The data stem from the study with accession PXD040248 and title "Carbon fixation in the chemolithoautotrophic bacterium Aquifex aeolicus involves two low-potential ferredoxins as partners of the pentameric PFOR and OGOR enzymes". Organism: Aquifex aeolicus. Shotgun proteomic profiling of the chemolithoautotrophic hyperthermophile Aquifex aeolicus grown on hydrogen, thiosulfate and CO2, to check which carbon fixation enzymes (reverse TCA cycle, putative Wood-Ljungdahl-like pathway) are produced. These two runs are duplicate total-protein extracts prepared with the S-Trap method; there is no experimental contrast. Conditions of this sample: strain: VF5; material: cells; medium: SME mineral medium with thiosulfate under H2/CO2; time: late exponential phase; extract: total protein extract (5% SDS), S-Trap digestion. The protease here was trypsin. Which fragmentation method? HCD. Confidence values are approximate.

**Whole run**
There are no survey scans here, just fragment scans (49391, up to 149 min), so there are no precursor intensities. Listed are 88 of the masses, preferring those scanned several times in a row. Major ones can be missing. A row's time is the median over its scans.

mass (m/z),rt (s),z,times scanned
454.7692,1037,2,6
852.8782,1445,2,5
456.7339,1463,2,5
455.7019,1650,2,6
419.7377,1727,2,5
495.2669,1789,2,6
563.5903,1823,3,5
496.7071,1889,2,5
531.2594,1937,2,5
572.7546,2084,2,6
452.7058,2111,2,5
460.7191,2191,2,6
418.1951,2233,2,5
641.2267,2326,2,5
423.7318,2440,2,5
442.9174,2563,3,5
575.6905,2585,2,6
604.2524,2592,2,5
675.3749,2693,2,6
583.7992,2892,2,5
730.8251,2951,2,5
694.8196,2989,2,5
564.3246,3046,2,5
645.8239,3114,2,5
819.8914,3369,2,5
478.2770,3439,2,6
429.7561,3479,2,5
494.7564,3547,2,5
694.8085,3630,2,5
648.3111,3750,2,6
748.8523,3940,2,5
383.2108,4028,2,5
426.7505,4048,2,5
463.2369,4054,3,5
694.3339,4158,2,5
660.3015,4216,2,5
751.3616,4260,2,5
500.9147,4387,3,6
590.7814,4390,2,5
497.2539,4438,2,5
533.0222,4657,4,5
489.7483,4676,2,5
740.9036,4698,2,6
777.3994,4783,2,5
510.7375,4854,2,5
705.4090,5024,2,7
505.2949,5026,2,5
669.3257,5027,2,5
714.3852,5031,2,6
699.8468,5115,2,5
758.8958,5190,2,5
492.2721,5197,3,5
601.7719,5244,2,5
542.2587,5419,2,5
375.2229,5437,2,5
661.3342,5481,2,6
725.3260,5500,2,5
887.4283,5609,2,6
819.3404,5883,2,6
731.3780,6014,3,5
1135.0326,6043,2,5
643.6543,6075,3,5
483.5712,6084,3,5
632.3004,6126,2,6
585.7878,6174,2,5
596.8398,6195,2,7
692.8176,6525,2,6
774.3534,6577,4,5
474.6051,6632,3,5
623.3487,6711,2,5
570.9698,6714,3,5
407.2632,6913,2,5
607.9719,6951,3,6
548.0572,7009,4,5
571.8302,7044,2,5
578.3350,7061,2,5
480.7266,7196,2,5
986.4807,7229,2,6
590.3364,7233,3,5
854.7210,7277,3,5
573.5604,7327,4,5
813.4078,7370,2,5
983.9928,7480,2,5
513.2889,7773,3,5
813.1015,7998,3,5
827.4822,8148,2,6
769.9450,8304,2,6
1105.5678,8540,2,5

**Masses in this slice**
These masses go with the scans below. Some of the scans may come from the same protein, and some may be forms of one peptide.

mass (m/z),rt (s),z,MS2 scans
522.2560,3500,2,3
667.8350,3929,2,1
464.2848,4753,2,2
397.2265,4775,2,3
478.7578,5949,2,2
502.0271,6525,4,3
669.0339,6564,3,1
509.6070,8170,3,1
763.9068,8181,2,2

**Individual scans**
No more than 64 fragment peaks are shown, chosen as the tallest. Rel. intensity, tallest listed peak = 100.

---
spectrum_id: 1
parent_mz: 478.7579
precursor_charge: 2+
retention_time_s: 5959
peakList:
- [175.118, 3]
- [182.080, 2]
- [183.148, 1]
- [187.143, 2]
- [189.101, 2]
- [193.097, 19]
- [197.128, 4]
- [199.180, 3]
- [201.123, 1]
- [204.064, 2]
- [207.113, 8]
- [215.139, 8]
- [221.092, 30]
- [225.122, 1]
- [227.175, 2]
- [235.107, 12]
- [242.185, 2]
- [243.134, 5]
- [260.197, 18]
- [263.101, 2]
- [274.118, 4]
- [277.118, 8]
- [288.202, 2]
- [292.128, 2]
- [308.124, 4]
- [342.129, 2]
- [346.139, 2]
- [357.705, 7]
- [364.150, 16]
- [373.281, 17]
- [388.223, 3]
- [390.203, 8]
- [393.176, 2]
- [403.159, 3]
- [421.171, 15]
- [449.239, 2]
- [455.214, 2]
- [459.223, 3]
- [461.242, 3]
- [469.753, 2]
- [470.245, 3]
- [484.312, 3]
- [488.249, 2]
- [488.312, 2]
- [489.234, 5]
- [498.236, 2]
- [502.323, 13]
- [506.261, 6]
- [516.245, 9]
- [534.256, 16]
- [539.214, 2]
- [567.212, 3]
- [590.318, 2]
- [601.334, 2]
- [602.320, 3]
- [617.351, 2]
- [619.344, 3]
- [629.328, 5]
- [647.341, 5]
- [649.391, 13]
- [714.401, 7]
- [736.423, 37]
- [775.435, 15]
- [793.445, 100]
Proposed sequence: YGSFELLK
How sure: 99%
Could also be: n/a
Source protein: Small ribosomal subunit protein uS19 (rpsS, O66435)
Peak annotations:
260.197: y2
373.281: y3
502.323: y4
649.391: y5
736.423: y6
793.445: y7
221.092: b2
308.124: b3
242.185: y2-H2O
484.312: y4-H2O
775.435: y7-H2O
388.223: y7-H2O²⁺
193.097: a2
469.753: prec-H2O²⁺
470.245: prec-NH3²⁺
199.180: LL-CO internal
207.113: SF-CO internal
215.139: EL-CO internal
225.122: EL-H2O internal
227.175: LL internal
235.107: SF internal
243.134: EL internal
274.118: GSF-H2O internal
277.118: FE internal
292.128: GSF internal
346.139: SFE-H2O internal
364.150: SFE internal
390.203: FEL internal
421.171: GSFE internal

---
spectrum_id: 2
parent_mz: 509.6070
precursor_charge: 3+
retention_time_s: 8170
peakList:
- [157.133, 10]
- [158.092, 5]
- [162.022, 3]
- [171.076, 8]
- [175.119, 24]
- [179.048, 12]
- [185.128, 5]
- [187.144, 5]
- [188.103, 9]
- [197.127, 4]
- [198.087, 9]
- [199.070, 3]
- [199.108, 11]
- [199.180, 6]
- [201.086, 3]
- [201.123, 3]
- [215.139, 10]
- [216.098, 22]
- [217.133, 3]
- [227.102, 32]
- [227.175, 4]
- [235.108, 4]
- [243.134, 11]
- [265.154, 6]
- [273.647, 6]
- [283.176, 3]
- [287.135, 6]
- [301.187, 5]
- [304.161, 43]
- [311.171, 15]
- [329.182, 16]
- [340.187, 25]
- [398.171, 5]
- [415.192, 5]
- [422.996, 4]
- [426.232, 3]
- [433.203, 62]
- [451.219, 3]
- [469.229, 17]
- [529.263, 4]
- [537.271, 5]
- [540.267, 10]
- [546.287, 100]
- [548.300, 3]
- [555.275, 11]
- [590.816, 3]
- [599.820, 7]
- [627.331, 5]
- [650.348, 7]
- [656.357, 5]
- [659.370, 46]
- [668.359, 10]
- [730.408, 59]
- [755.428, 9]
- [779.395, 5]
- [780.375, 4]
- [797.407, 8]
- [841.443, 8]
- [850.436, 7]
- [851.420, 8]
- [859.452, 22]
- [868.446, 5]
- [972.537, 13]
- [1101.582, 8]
Proposed sequence: NTLPELEALLEER
How sure: 99%
Could also be: n/a
Source protein: Small ribosomal subunit protein uS19 (rpsS, O66435)
Peak annotations:
175.119: y1
304.161: y2
433.203: y3
546.287: y4
273.647: y4²⁺
659.370: y5
730.408: y6
859.452: y7
972.537: y8
1101.582: y9
599.820: y10²⁺
656.357: y11²⁺
216.098: b2
329.182: b3
426.232: b4
555.275: b5
668.359: b6
797.407: b7
868.446: b8
158.092: y1-NH3
287.135: y2-NH3
415.192: y3-H2O
529.263: y4-NH3
841.443: y7-H2O
590.816: y10-H2O²⁺
198.087: b2-H2O
199.070: b2-NH3
311.171: b3-H2O
537.271: b5-H2O
650.348: b6-H2O
779.395: b7-H2O
780.375: b7-NH3
850.436: b8-H2O
851.420: b8-NH3
188.103: a2
301.187: a3
157.133: AL-CO internal
185.128: AL internal
187.144: TL-CO internal
197.127: TL-H2O internal
199.108: PE-CO internal
199.180: LL-CO internal
201.086: EA internal
215.139: TL internal
227.102: PE internal
227.175: LL internal
243.134: EL internal
340.187: LPE internal
469.229: PELE internal
540.267: PELEA internal

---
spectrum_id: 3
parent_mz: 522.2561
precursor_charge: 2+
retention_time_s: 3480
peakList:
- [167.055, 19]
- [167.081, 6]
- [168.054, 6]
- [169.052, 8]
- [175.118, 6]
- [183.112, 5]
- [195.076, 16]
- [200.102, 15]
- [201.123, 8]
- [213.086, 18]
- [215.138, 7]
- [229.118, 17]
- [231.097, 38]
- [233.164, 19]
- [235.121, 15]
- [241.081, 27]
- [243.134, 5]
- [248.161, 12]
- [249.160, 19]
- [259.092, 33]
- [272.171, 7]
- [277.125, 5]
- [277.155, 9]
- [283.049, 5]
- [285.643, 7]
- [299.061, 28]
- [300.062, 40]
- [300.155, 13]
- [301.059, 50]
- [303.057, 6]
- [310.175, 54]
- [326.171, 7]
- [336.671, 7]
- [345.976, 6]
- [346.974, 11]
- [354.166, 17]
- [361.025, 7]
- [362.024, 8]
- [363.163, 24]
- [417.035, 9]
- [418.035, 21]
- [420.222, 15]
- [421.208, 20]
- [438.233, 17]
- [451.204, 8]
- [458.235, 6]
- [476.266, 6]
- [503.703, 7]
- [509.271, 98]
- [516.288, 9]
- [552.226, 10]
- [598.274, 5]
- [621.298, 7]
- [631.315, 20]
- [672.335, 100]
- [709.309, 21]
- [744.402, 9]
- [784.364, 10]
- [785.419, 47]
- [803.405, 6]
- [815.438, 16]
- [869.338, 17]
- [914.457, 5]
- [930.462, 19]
Proposed sequence: EELYAQYK
How sure: 99%
Could also be: n/a
Source protein: Small ribosomal subunit protein uS19 (rpsS, O66435)
Peak annotations:
310.175: y2
438.233: y3
509.271: y4
672.335: y5
336.671: y5²⁺
785.419: y6
914.457: y7
259.092: b2
420.222: y3-H2O
421.208: y3-NH3
241.081: b2-H2O
354.166: b3-H2O
231.097: a2
200.102: AQ internal
215.138: EL-CO internal
243.134: EL internal
249.160: LY-CO internal
277.155: LY internal
363.163: YAQ internal

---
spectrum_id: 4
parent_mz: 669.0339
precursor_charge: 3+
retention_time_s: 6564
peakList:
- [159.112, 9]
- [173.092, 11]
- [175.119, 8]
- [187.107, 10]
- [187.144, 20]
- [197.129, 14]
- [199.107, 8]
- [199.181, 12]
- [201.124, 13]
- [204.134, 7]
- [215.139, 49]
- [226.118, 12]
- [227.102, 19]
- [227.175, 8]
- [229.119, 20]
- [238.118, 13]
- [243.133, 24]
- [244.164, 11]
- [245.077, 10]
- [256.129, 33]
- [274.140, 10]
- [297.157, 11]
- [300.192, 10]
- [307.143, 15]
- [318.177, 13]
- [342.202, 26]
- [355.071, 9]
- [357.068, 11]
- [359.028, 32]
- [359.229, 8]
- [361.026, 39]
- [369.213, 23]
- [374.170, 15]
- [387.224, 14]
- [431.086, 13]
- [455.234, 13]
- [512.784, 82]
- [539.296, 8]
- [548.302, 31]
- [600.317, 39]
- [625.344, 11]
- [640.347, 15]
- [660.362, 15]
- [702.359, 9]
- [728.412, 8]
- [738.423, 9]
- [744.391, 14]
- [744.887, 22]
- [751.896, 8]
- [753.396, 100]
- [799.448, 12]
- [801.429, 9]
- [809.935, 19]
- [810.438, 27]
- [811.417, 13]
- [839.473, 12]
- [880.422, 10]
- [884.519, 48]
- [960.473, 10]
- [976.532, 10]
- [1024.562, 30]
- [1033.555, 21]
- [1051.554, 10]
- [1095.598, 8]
Proposed sequence: ATTIIPEFVGHTIAVHNGK
How sure: 99%
Could also be: n/a
Source protein: Small ribosomal subunit protein uS19 (rpsS, O66435)
Peak annotations:
204.134: y2
318.177: y3
455.234: y4
625.344: y6
738.423: y7
839.473: y8
976.532: y9
1033.555: y10
640.347: y12²⁺
753.396: y14²⁺
809.935: y15²⁺
173.092: b2
274.140: b3
387.224: b4
187.107: y2-NH3
744.391: y14-H2O²⁺
744.887: y14-NH3²⁺
801.429: y15-NH3²⁺
256.129: b3-H2O
369.213: b4-H2O
359.229: a4
374.170: PEF internal
810.438: y15²⁺ 13C

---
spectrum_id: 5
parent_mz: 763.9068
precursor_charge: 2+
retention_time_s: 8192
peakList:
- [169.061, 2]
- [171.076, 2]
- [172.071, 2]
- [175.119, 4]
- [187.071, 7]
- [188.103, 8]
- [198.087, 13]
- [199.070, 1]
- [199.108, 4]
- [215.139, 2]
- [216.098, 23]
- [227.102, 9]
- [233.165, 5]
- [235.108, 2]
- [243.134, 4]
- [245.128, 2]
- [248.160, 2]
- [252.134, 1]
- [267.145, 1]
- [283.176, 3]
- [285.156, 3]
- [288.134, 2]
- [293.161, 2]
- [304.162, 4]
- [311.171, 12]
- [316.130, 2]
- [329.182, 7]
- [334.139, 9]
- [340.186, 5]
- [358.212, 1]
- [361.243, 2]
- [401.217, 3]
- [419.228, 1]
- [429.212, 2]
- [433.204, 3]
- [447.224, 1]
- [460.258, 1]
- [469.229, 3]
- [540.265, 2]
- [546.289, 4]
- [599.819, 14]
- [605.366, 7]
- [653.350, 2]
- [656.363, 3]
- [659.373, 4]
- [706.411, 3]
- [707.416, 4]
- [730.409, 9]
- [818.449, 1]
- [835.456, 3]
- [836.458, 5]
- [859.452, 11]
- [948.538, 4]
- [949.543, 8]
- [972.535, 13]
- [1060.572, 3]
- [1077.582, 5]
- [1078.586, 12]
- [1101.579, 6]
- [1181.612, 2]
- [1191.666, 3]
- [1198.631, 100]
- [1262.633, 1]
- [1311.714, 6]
Same neutral mass as scan 2, at another charge and at about the same time. Recurring here: scan 2's y4, y5, y6, y7, y8, y9, y10²⁺ and y11²⁺.
Proposed sequence: NTLPELEALLEER
How sure: 99%
Could also be: n/a
Source protein: Small ribosomal subunit protein uS19 (rpsS, O66435)
Peak annotations:
175.119: y1
304.162: y2
433.204: y3
546.289: y4
659.373: y5
730.409: y6
859.452: y7
972.535: y8
1101.579: y9
1198.631: y10
599.819: y10²⁺
1311.714: y11
656.363: y11²⁺
216.098: b2
329.182: b3
1181.612: y10-NH3
198.087: b2-H2O
199.070: b2-NH3
311.171: b3-H2O
1077.582: b10-NH3
188.103: a2
199.108: PE-CO internal
215.139: TL internal
227.102: PE internal
243.134: EL internal
340.186: LPE internal
469.229: PELE internal
540.265: PELEA internal
653.350: PELEAL internal

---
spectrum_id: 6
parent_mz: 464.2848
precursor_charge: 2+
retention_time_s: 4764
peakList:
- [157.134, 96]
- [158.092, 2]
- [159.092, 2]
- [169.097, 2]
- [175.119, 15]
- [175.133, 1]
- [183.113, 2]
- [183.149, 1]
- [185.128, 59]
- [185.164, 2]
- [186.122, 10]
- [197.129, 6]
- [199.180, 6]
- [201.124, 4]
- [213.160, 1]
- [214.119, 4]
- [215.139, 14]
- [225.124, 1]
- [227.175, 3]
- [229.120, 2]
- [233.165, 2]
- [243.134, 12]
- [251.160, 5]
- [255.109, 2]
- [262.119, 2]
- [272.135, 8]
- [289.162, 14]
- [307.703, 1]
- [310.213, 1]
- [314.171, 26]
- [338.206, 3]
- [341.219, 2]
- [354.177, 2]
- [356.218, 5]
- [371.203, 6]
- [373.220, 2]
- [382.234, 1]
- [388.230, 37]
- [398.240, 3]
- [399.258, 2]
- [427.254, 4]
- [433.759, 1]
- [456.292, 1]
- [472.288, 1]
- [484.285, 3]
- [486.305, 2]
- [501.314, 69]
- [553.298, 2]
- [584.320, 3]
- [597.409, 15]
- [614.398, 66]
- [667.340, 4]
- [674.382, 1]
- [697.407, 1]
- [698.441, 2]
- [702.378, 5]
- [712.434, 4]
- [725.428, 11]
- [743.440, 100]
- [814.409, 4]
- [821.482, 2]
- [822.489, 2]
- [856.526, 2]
Proposed sequence: ALEIIVNR
How sure: 99%
Could also be: n/a
Source protein: Small ribosomal subunit protein uS19 (rpsS, O66435)
Peak annotations:
175.119: y1
289.162: y2
388.230: y3
501.314: y4
251.160: y4²⁺
614.398: y5
307.703: y5²⁺
743.440: y6
856.526: y7
185.128: b2
314.171: b3
427.254: b4
158.092: y1-NH3
272.135: y2-NH3
371.203: y3-NH3
484.285: y4-NH3
725.428: y6-H2O
157.134: a2
399.258: a4
185.164: IV-CO internal
186.122: VN-CO internal
199.180: II-CO internal
213.160: IV internal
214.119: VN internal
215.139: LE-CO internal
225.124: LE-H2O internal
227.175: II internal
243.134: LE internal
338.206: LEI-H2O internal
356.218: LEI internal

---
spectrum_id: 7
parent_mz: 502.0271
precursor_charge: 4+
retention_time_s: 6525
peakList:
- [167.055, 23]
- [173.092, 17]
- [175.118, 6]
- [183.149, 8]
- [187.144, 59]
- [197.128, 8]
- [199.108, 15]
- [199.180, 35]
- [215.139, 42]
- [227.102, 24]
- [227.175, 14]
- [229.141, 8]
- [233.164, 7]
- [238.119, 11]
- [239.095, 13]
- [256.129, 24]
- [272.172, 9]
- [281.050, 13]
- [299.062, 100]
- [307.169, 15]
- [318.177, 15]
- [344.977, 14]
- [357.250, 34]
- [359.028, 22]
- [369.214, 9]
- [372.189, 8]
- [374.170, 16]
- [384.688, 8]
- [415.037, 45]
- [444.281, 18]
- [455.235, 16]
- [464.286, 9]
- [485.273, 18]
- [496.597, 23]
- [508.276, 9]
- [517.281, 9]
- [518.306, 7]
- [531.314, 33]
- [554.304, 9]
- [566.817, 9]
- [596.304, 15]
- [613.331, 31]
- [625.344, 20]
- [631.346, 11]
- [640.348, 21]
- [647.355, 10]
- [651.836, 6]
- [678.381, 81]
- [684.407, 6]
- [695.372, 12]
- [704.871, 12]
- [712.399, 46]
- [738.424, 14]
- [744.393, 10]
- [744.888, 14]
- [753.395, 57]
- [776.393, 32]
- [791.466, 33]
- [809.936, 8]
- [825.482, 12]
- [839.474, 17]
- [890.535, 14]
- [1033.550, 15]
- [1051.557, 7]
Same neutral mass as scan 4, in a different charge state. Recurring here: scan 4's y4, y6, y7, y8, y10, y12²⁺, y14²⁺ and y15²⁺.
Proposed sequence: ATTIIPEFVGHTIAVHNGK
How sure: 99%
Could also be: n/a
Source protein: Small ribosomal subunit protein uS19 (rpsS, O66435)
Peak annotations:
318.177: y3
455.235: y4
554.304: y5
625.344: y6
738.424: y7
839.474: y8
1033.550: y10
517.281: y10²⁺
566.817: y11²⁺
640.348: y12²⁺
704.871: y13²⁺
753.395: y14²⁺
809.936: y15²⁺
173.092: b2
508.276: y10-H2O²⁺
631.346: y12-H2O²⁺
744.393: y14-H2O²⁺
744.888: y14-NH3²⁺
256.129: b3-H2O
369.214: b4-H2O
374.170: PEF internal

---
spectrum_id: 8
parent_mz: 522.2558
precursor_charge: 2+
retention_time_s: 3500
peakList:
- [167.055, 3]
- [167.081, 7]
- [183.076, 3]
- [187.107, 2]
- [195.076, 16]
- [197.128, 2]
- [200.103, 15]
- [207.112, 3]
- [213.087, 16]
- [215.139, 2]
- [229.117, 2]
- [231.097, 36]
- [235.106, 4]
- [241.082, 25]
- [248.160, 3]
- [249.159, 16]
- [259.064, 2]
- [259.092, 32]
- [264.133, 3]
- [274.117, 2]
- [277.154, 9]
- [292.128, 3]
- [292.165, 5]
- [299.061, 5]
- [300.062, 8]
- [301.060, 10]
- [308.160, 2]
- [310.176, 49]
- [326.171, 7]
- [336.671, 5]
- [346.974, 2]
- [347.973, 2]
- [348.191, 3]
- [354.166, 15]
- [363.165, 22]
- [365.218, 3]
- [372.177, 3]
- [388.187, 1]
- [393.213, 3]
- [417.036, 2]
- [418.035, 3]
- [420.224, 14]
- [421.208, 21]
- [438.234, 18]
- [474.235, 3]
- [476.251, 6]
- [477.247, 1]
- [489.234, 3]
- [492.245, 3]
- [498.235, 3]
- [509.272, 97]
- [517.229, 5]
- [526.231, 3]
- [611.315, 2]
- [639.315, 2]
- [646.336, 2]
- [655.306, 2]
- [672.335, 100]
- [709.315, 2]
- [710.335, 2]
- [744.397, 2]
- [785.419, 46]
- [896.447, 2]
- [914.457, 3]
The same precursor as scan 3 and at about the same time. Shared peaks include scan 3's b2, y2, y3, y4, y5, y5²⁺, y6 and y7.
Proposed sequence: EELYAQYK
How sure: 99%
Could also be: n/a
Source protein: Small ribosomal subunit protein uS19 (rpsS, O66435)
Peak annotations:
310.176: y2
438.234: y3
509.272: y4
672.335: y5
336.671: y5²⁺
785.419: y6
393.213: y6²⁺
914.457: y7
259.092: b2
372.177: b3
292.165: y2-H2O
420.224: y3-H2O
421.208: y3-NH3
492.245: y4-NH3
655.306: y5-NH3
896.447: y7-H2O
241.082: b2-H2O
354.166: b3-H2O
517.229: b4-H2O
231.097: a2
200.103: AQ internal
207.112: YA-CO internal
235.106: YA internal
249.159: LY-CO internal
264.133: QY-CO internal
277.154: LY internal
292.128: QY internal
348.191: LYA internal
363.165: YAQ internal
476.251: LYAQ internal
526.231: YAQY internal

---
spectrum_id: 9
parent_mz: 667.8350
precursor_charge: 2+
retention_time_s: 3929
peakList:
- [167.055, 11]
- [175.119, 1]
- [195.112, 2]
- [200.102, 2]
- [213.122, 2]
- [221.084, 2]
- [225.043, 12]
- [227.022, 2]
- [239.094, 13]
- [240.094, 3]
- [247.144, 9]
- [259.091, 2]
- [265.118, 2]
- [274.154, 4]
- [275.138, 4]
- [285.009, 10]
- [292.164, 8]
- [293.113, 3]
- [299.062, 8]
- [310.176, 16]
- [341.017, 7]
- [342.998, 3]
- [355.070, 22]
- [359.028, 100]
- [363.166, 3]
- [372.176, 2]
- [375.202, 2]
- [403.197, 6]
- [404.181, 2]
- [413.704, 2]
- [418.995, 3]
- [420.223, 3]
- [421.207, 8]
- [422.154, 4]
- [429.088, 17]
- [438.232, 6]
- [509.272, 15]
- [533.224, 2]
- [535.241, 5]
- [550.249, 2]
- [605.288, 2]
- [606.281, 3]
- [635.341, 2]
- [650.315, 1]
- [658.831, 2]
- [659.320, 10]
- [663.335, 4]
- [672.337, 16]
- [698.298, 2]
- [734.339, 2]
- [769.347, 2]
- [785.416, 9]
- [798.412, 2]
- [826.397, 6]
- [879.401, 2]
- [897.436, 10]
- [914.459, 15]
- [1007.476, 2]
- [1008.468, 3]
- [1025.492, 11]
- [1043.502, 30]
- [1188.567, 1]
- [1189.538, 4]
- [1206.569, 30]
Relative to scan 3, this peptide measures about 291.16 Da heavier. Shared peaks include that scan's y2, y3, y4, y5, y6 and y7. Moved by the same mass: scan 3's b2 to 550.249 (b4 here).
Proposed sequence: KYEELYAQYK
How sure: 99%
Could also be: n/a
Source protein: Small ribosomal subunit protein uS19 (rpsS, O66435)
Peak annotations:
310.176: y2
438.232: y3
509.272: y4
672.337: y5
785.416: y6
914.459: y7
1043.502: y8
1206.569: y9
292.164: b2
421.207: b3
550.249: b4
663.335: b5
826.397: b6
413.704: b6²⁺
897.436: b7
1025.492: b8
1188.567: b9
420.223: y3-H2O
1189.538: y9-NH3
274.154: b2-H2O
275.138: b2-NH3
403.197: b3-H2O
404.181: b3-NH3
533.224: b4-NH3
1007.476: b8-H2O
1008.468: b8-NH3
635.341: a5
658.831: prec-H2O²⁺
659.320: prec-NH3²⁺
200.102: AQ internal
259.091: EE internal
265.118: YE-CO internal
293.113: YE internal
363.166: YAQ internal
372.176: EEL internal
422.154: YEE internal
535.241: YEEL internal

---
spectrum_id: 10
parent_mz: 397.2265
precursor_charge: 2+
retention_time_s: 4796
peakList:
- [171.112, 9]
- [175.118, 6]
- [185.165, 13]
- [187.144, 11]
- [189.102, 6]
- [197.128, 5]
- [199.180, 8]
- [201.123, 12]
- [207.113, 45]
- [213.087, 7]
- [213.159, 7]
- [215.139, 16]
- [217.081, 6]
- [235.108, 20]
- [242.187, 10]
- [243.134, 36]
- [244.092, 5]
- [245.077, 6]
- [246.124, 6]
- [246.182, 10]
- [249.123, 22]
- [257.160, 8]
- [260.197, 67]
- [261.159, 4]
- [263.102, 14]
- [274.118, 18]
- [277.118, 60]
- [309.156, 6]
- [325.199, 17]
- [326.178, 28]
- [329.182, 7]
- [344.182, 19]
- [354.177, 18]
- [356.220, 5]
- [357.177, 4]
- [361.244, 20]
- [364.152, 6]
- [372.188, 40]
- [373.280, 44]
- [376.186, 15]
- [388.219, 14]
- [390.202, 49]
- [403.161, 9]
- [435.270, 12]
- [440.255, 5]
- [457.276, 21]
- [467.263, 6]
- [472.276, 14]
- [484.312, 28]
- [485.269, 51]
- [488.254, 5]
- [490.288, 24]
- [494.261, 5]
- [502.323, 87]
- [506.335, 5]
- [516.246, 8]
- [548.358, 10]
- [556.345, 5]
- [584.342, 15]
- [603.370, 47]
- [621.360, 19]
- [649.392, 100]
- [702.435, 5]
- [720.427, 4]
Compared with scan 1, the neutral mass is about 163.06 Da lighter. Recurring here: that scan's y2, y3, y4 and y5.
Proposed sequence: GSFELLK
How sure: 95%
Could also be: n/a
Source protein: Small ribosomal subunit protein uS19 (rpsS, O66435)
Peak annotations:
260.197: y2
373.280: y3
502.323: y4
649.392: y5
325.199: y5²⁺
242.187: y2-H2O
484.312: y4-H2O
274.118: b3-H2O
403.161: b4-H2O
516.246: b5-H2O
388.219: prec-H2O²⁺
356.220: ELL internal
364.152: SFE internal
390.202: FEL internal

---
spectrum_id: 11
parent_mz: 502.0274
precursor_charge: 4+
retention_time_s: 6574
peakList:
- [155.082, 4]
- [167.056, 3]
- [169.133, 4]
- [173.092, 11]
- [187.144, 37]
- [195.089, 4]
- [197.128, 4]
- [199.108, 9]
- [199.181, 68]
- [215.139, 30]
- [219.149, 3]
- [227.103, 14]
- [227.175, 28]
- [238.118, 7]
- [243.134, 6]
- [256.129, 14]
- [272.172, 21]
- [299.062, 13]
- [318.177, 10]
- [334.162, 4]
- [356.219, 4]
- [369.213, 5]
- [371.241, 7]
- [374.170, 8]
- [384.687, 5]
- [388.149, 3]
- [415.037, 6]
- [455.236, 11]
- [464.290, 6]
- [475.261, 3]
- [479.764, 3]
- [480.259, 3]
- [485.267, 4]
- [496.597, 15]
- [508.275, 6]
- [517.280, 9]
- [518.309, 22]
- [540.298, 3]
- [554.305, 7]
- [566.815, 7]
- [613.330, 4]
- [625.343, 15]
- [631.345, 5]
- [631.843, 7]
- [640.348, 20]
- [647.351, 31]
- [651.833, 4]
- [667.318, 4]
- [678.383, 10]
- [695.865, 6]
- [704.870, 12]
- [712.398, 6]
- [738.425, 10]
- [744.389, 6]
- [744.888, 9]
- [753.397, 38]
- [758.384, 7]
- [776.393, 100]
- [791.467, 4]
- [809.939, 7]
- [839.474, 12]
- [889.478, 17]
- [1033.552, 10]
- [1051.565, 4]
Same neutral mass as scan 4, at another charge and at about the same time. The peaks in common include scan 4's y4, y6, y7, y8, y10, y12²⁺, y14²⁺ and y15²⁺.
Proposed sequence: ATTIIPEFVGHTIAVHNGK
How sure: 99%
Could also be: n/a
Source protein: Small ribosomal subunit protein uS19 (rpsS, O66435)
Peak annotations:
318.177: y3
455.236: y4
554.305: y5
625.343: y6
738.425: y7
839.474: y8
1033.552: y10
517.280: y10²⁺
566.815: y11²⁺
640.348: y12²⁺
704.870: y13²⁺
753.397: y14²⁺
809.939: y15²⁺
540.298: y15³⁺
173.092: b2
479.764: y9-H2O²⁺
480.259: y9-NH3²⁺
508.275: y10-H2O²⁺
631.345: y12-H2O²⁺
695.865: y13-H2O²⁺
744.389: y14-H2O²⁺
744.888: y14-NH3²⁺
155.082: b2-H2O
256.129: b3-H2O
369.213: b4-H2O
374.170: PEF internal
667.318: PEFVGH internal
631.843: y12-H2O²⁺ 13C

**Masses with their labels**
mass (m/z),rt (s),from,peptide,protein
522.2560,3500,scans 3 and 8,EELYAQYK,rpsS
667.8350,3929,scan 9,KYEELYAQYK,rpsS
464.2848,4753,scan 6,ALEIIVNR,rpsS
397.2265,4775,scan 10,GSFELLK,rpsS
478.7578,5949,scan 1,YGSFELLK,rpsS
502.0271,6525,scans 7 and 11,ATTIIPEFVGHTIAVHNGK,rpsS
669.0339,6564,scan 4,ATTIIPEFVGHTIAVHNGK,rpsS
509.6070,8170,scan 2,NTLPELEALLEER,rpsS
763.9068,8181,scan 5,NTLPELEALLEER,rpsS

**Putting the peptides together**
- Scans 1, 2, 3, 4, 5, 6, 7, 8, 9, 10 and 11: 7 peptides of Small ribosomal subunit protein uS19 (rpsS, O66435). These scans cover residues 8-15, 18-30, 75-82, 85-94 and 129-147 of its 186 residues.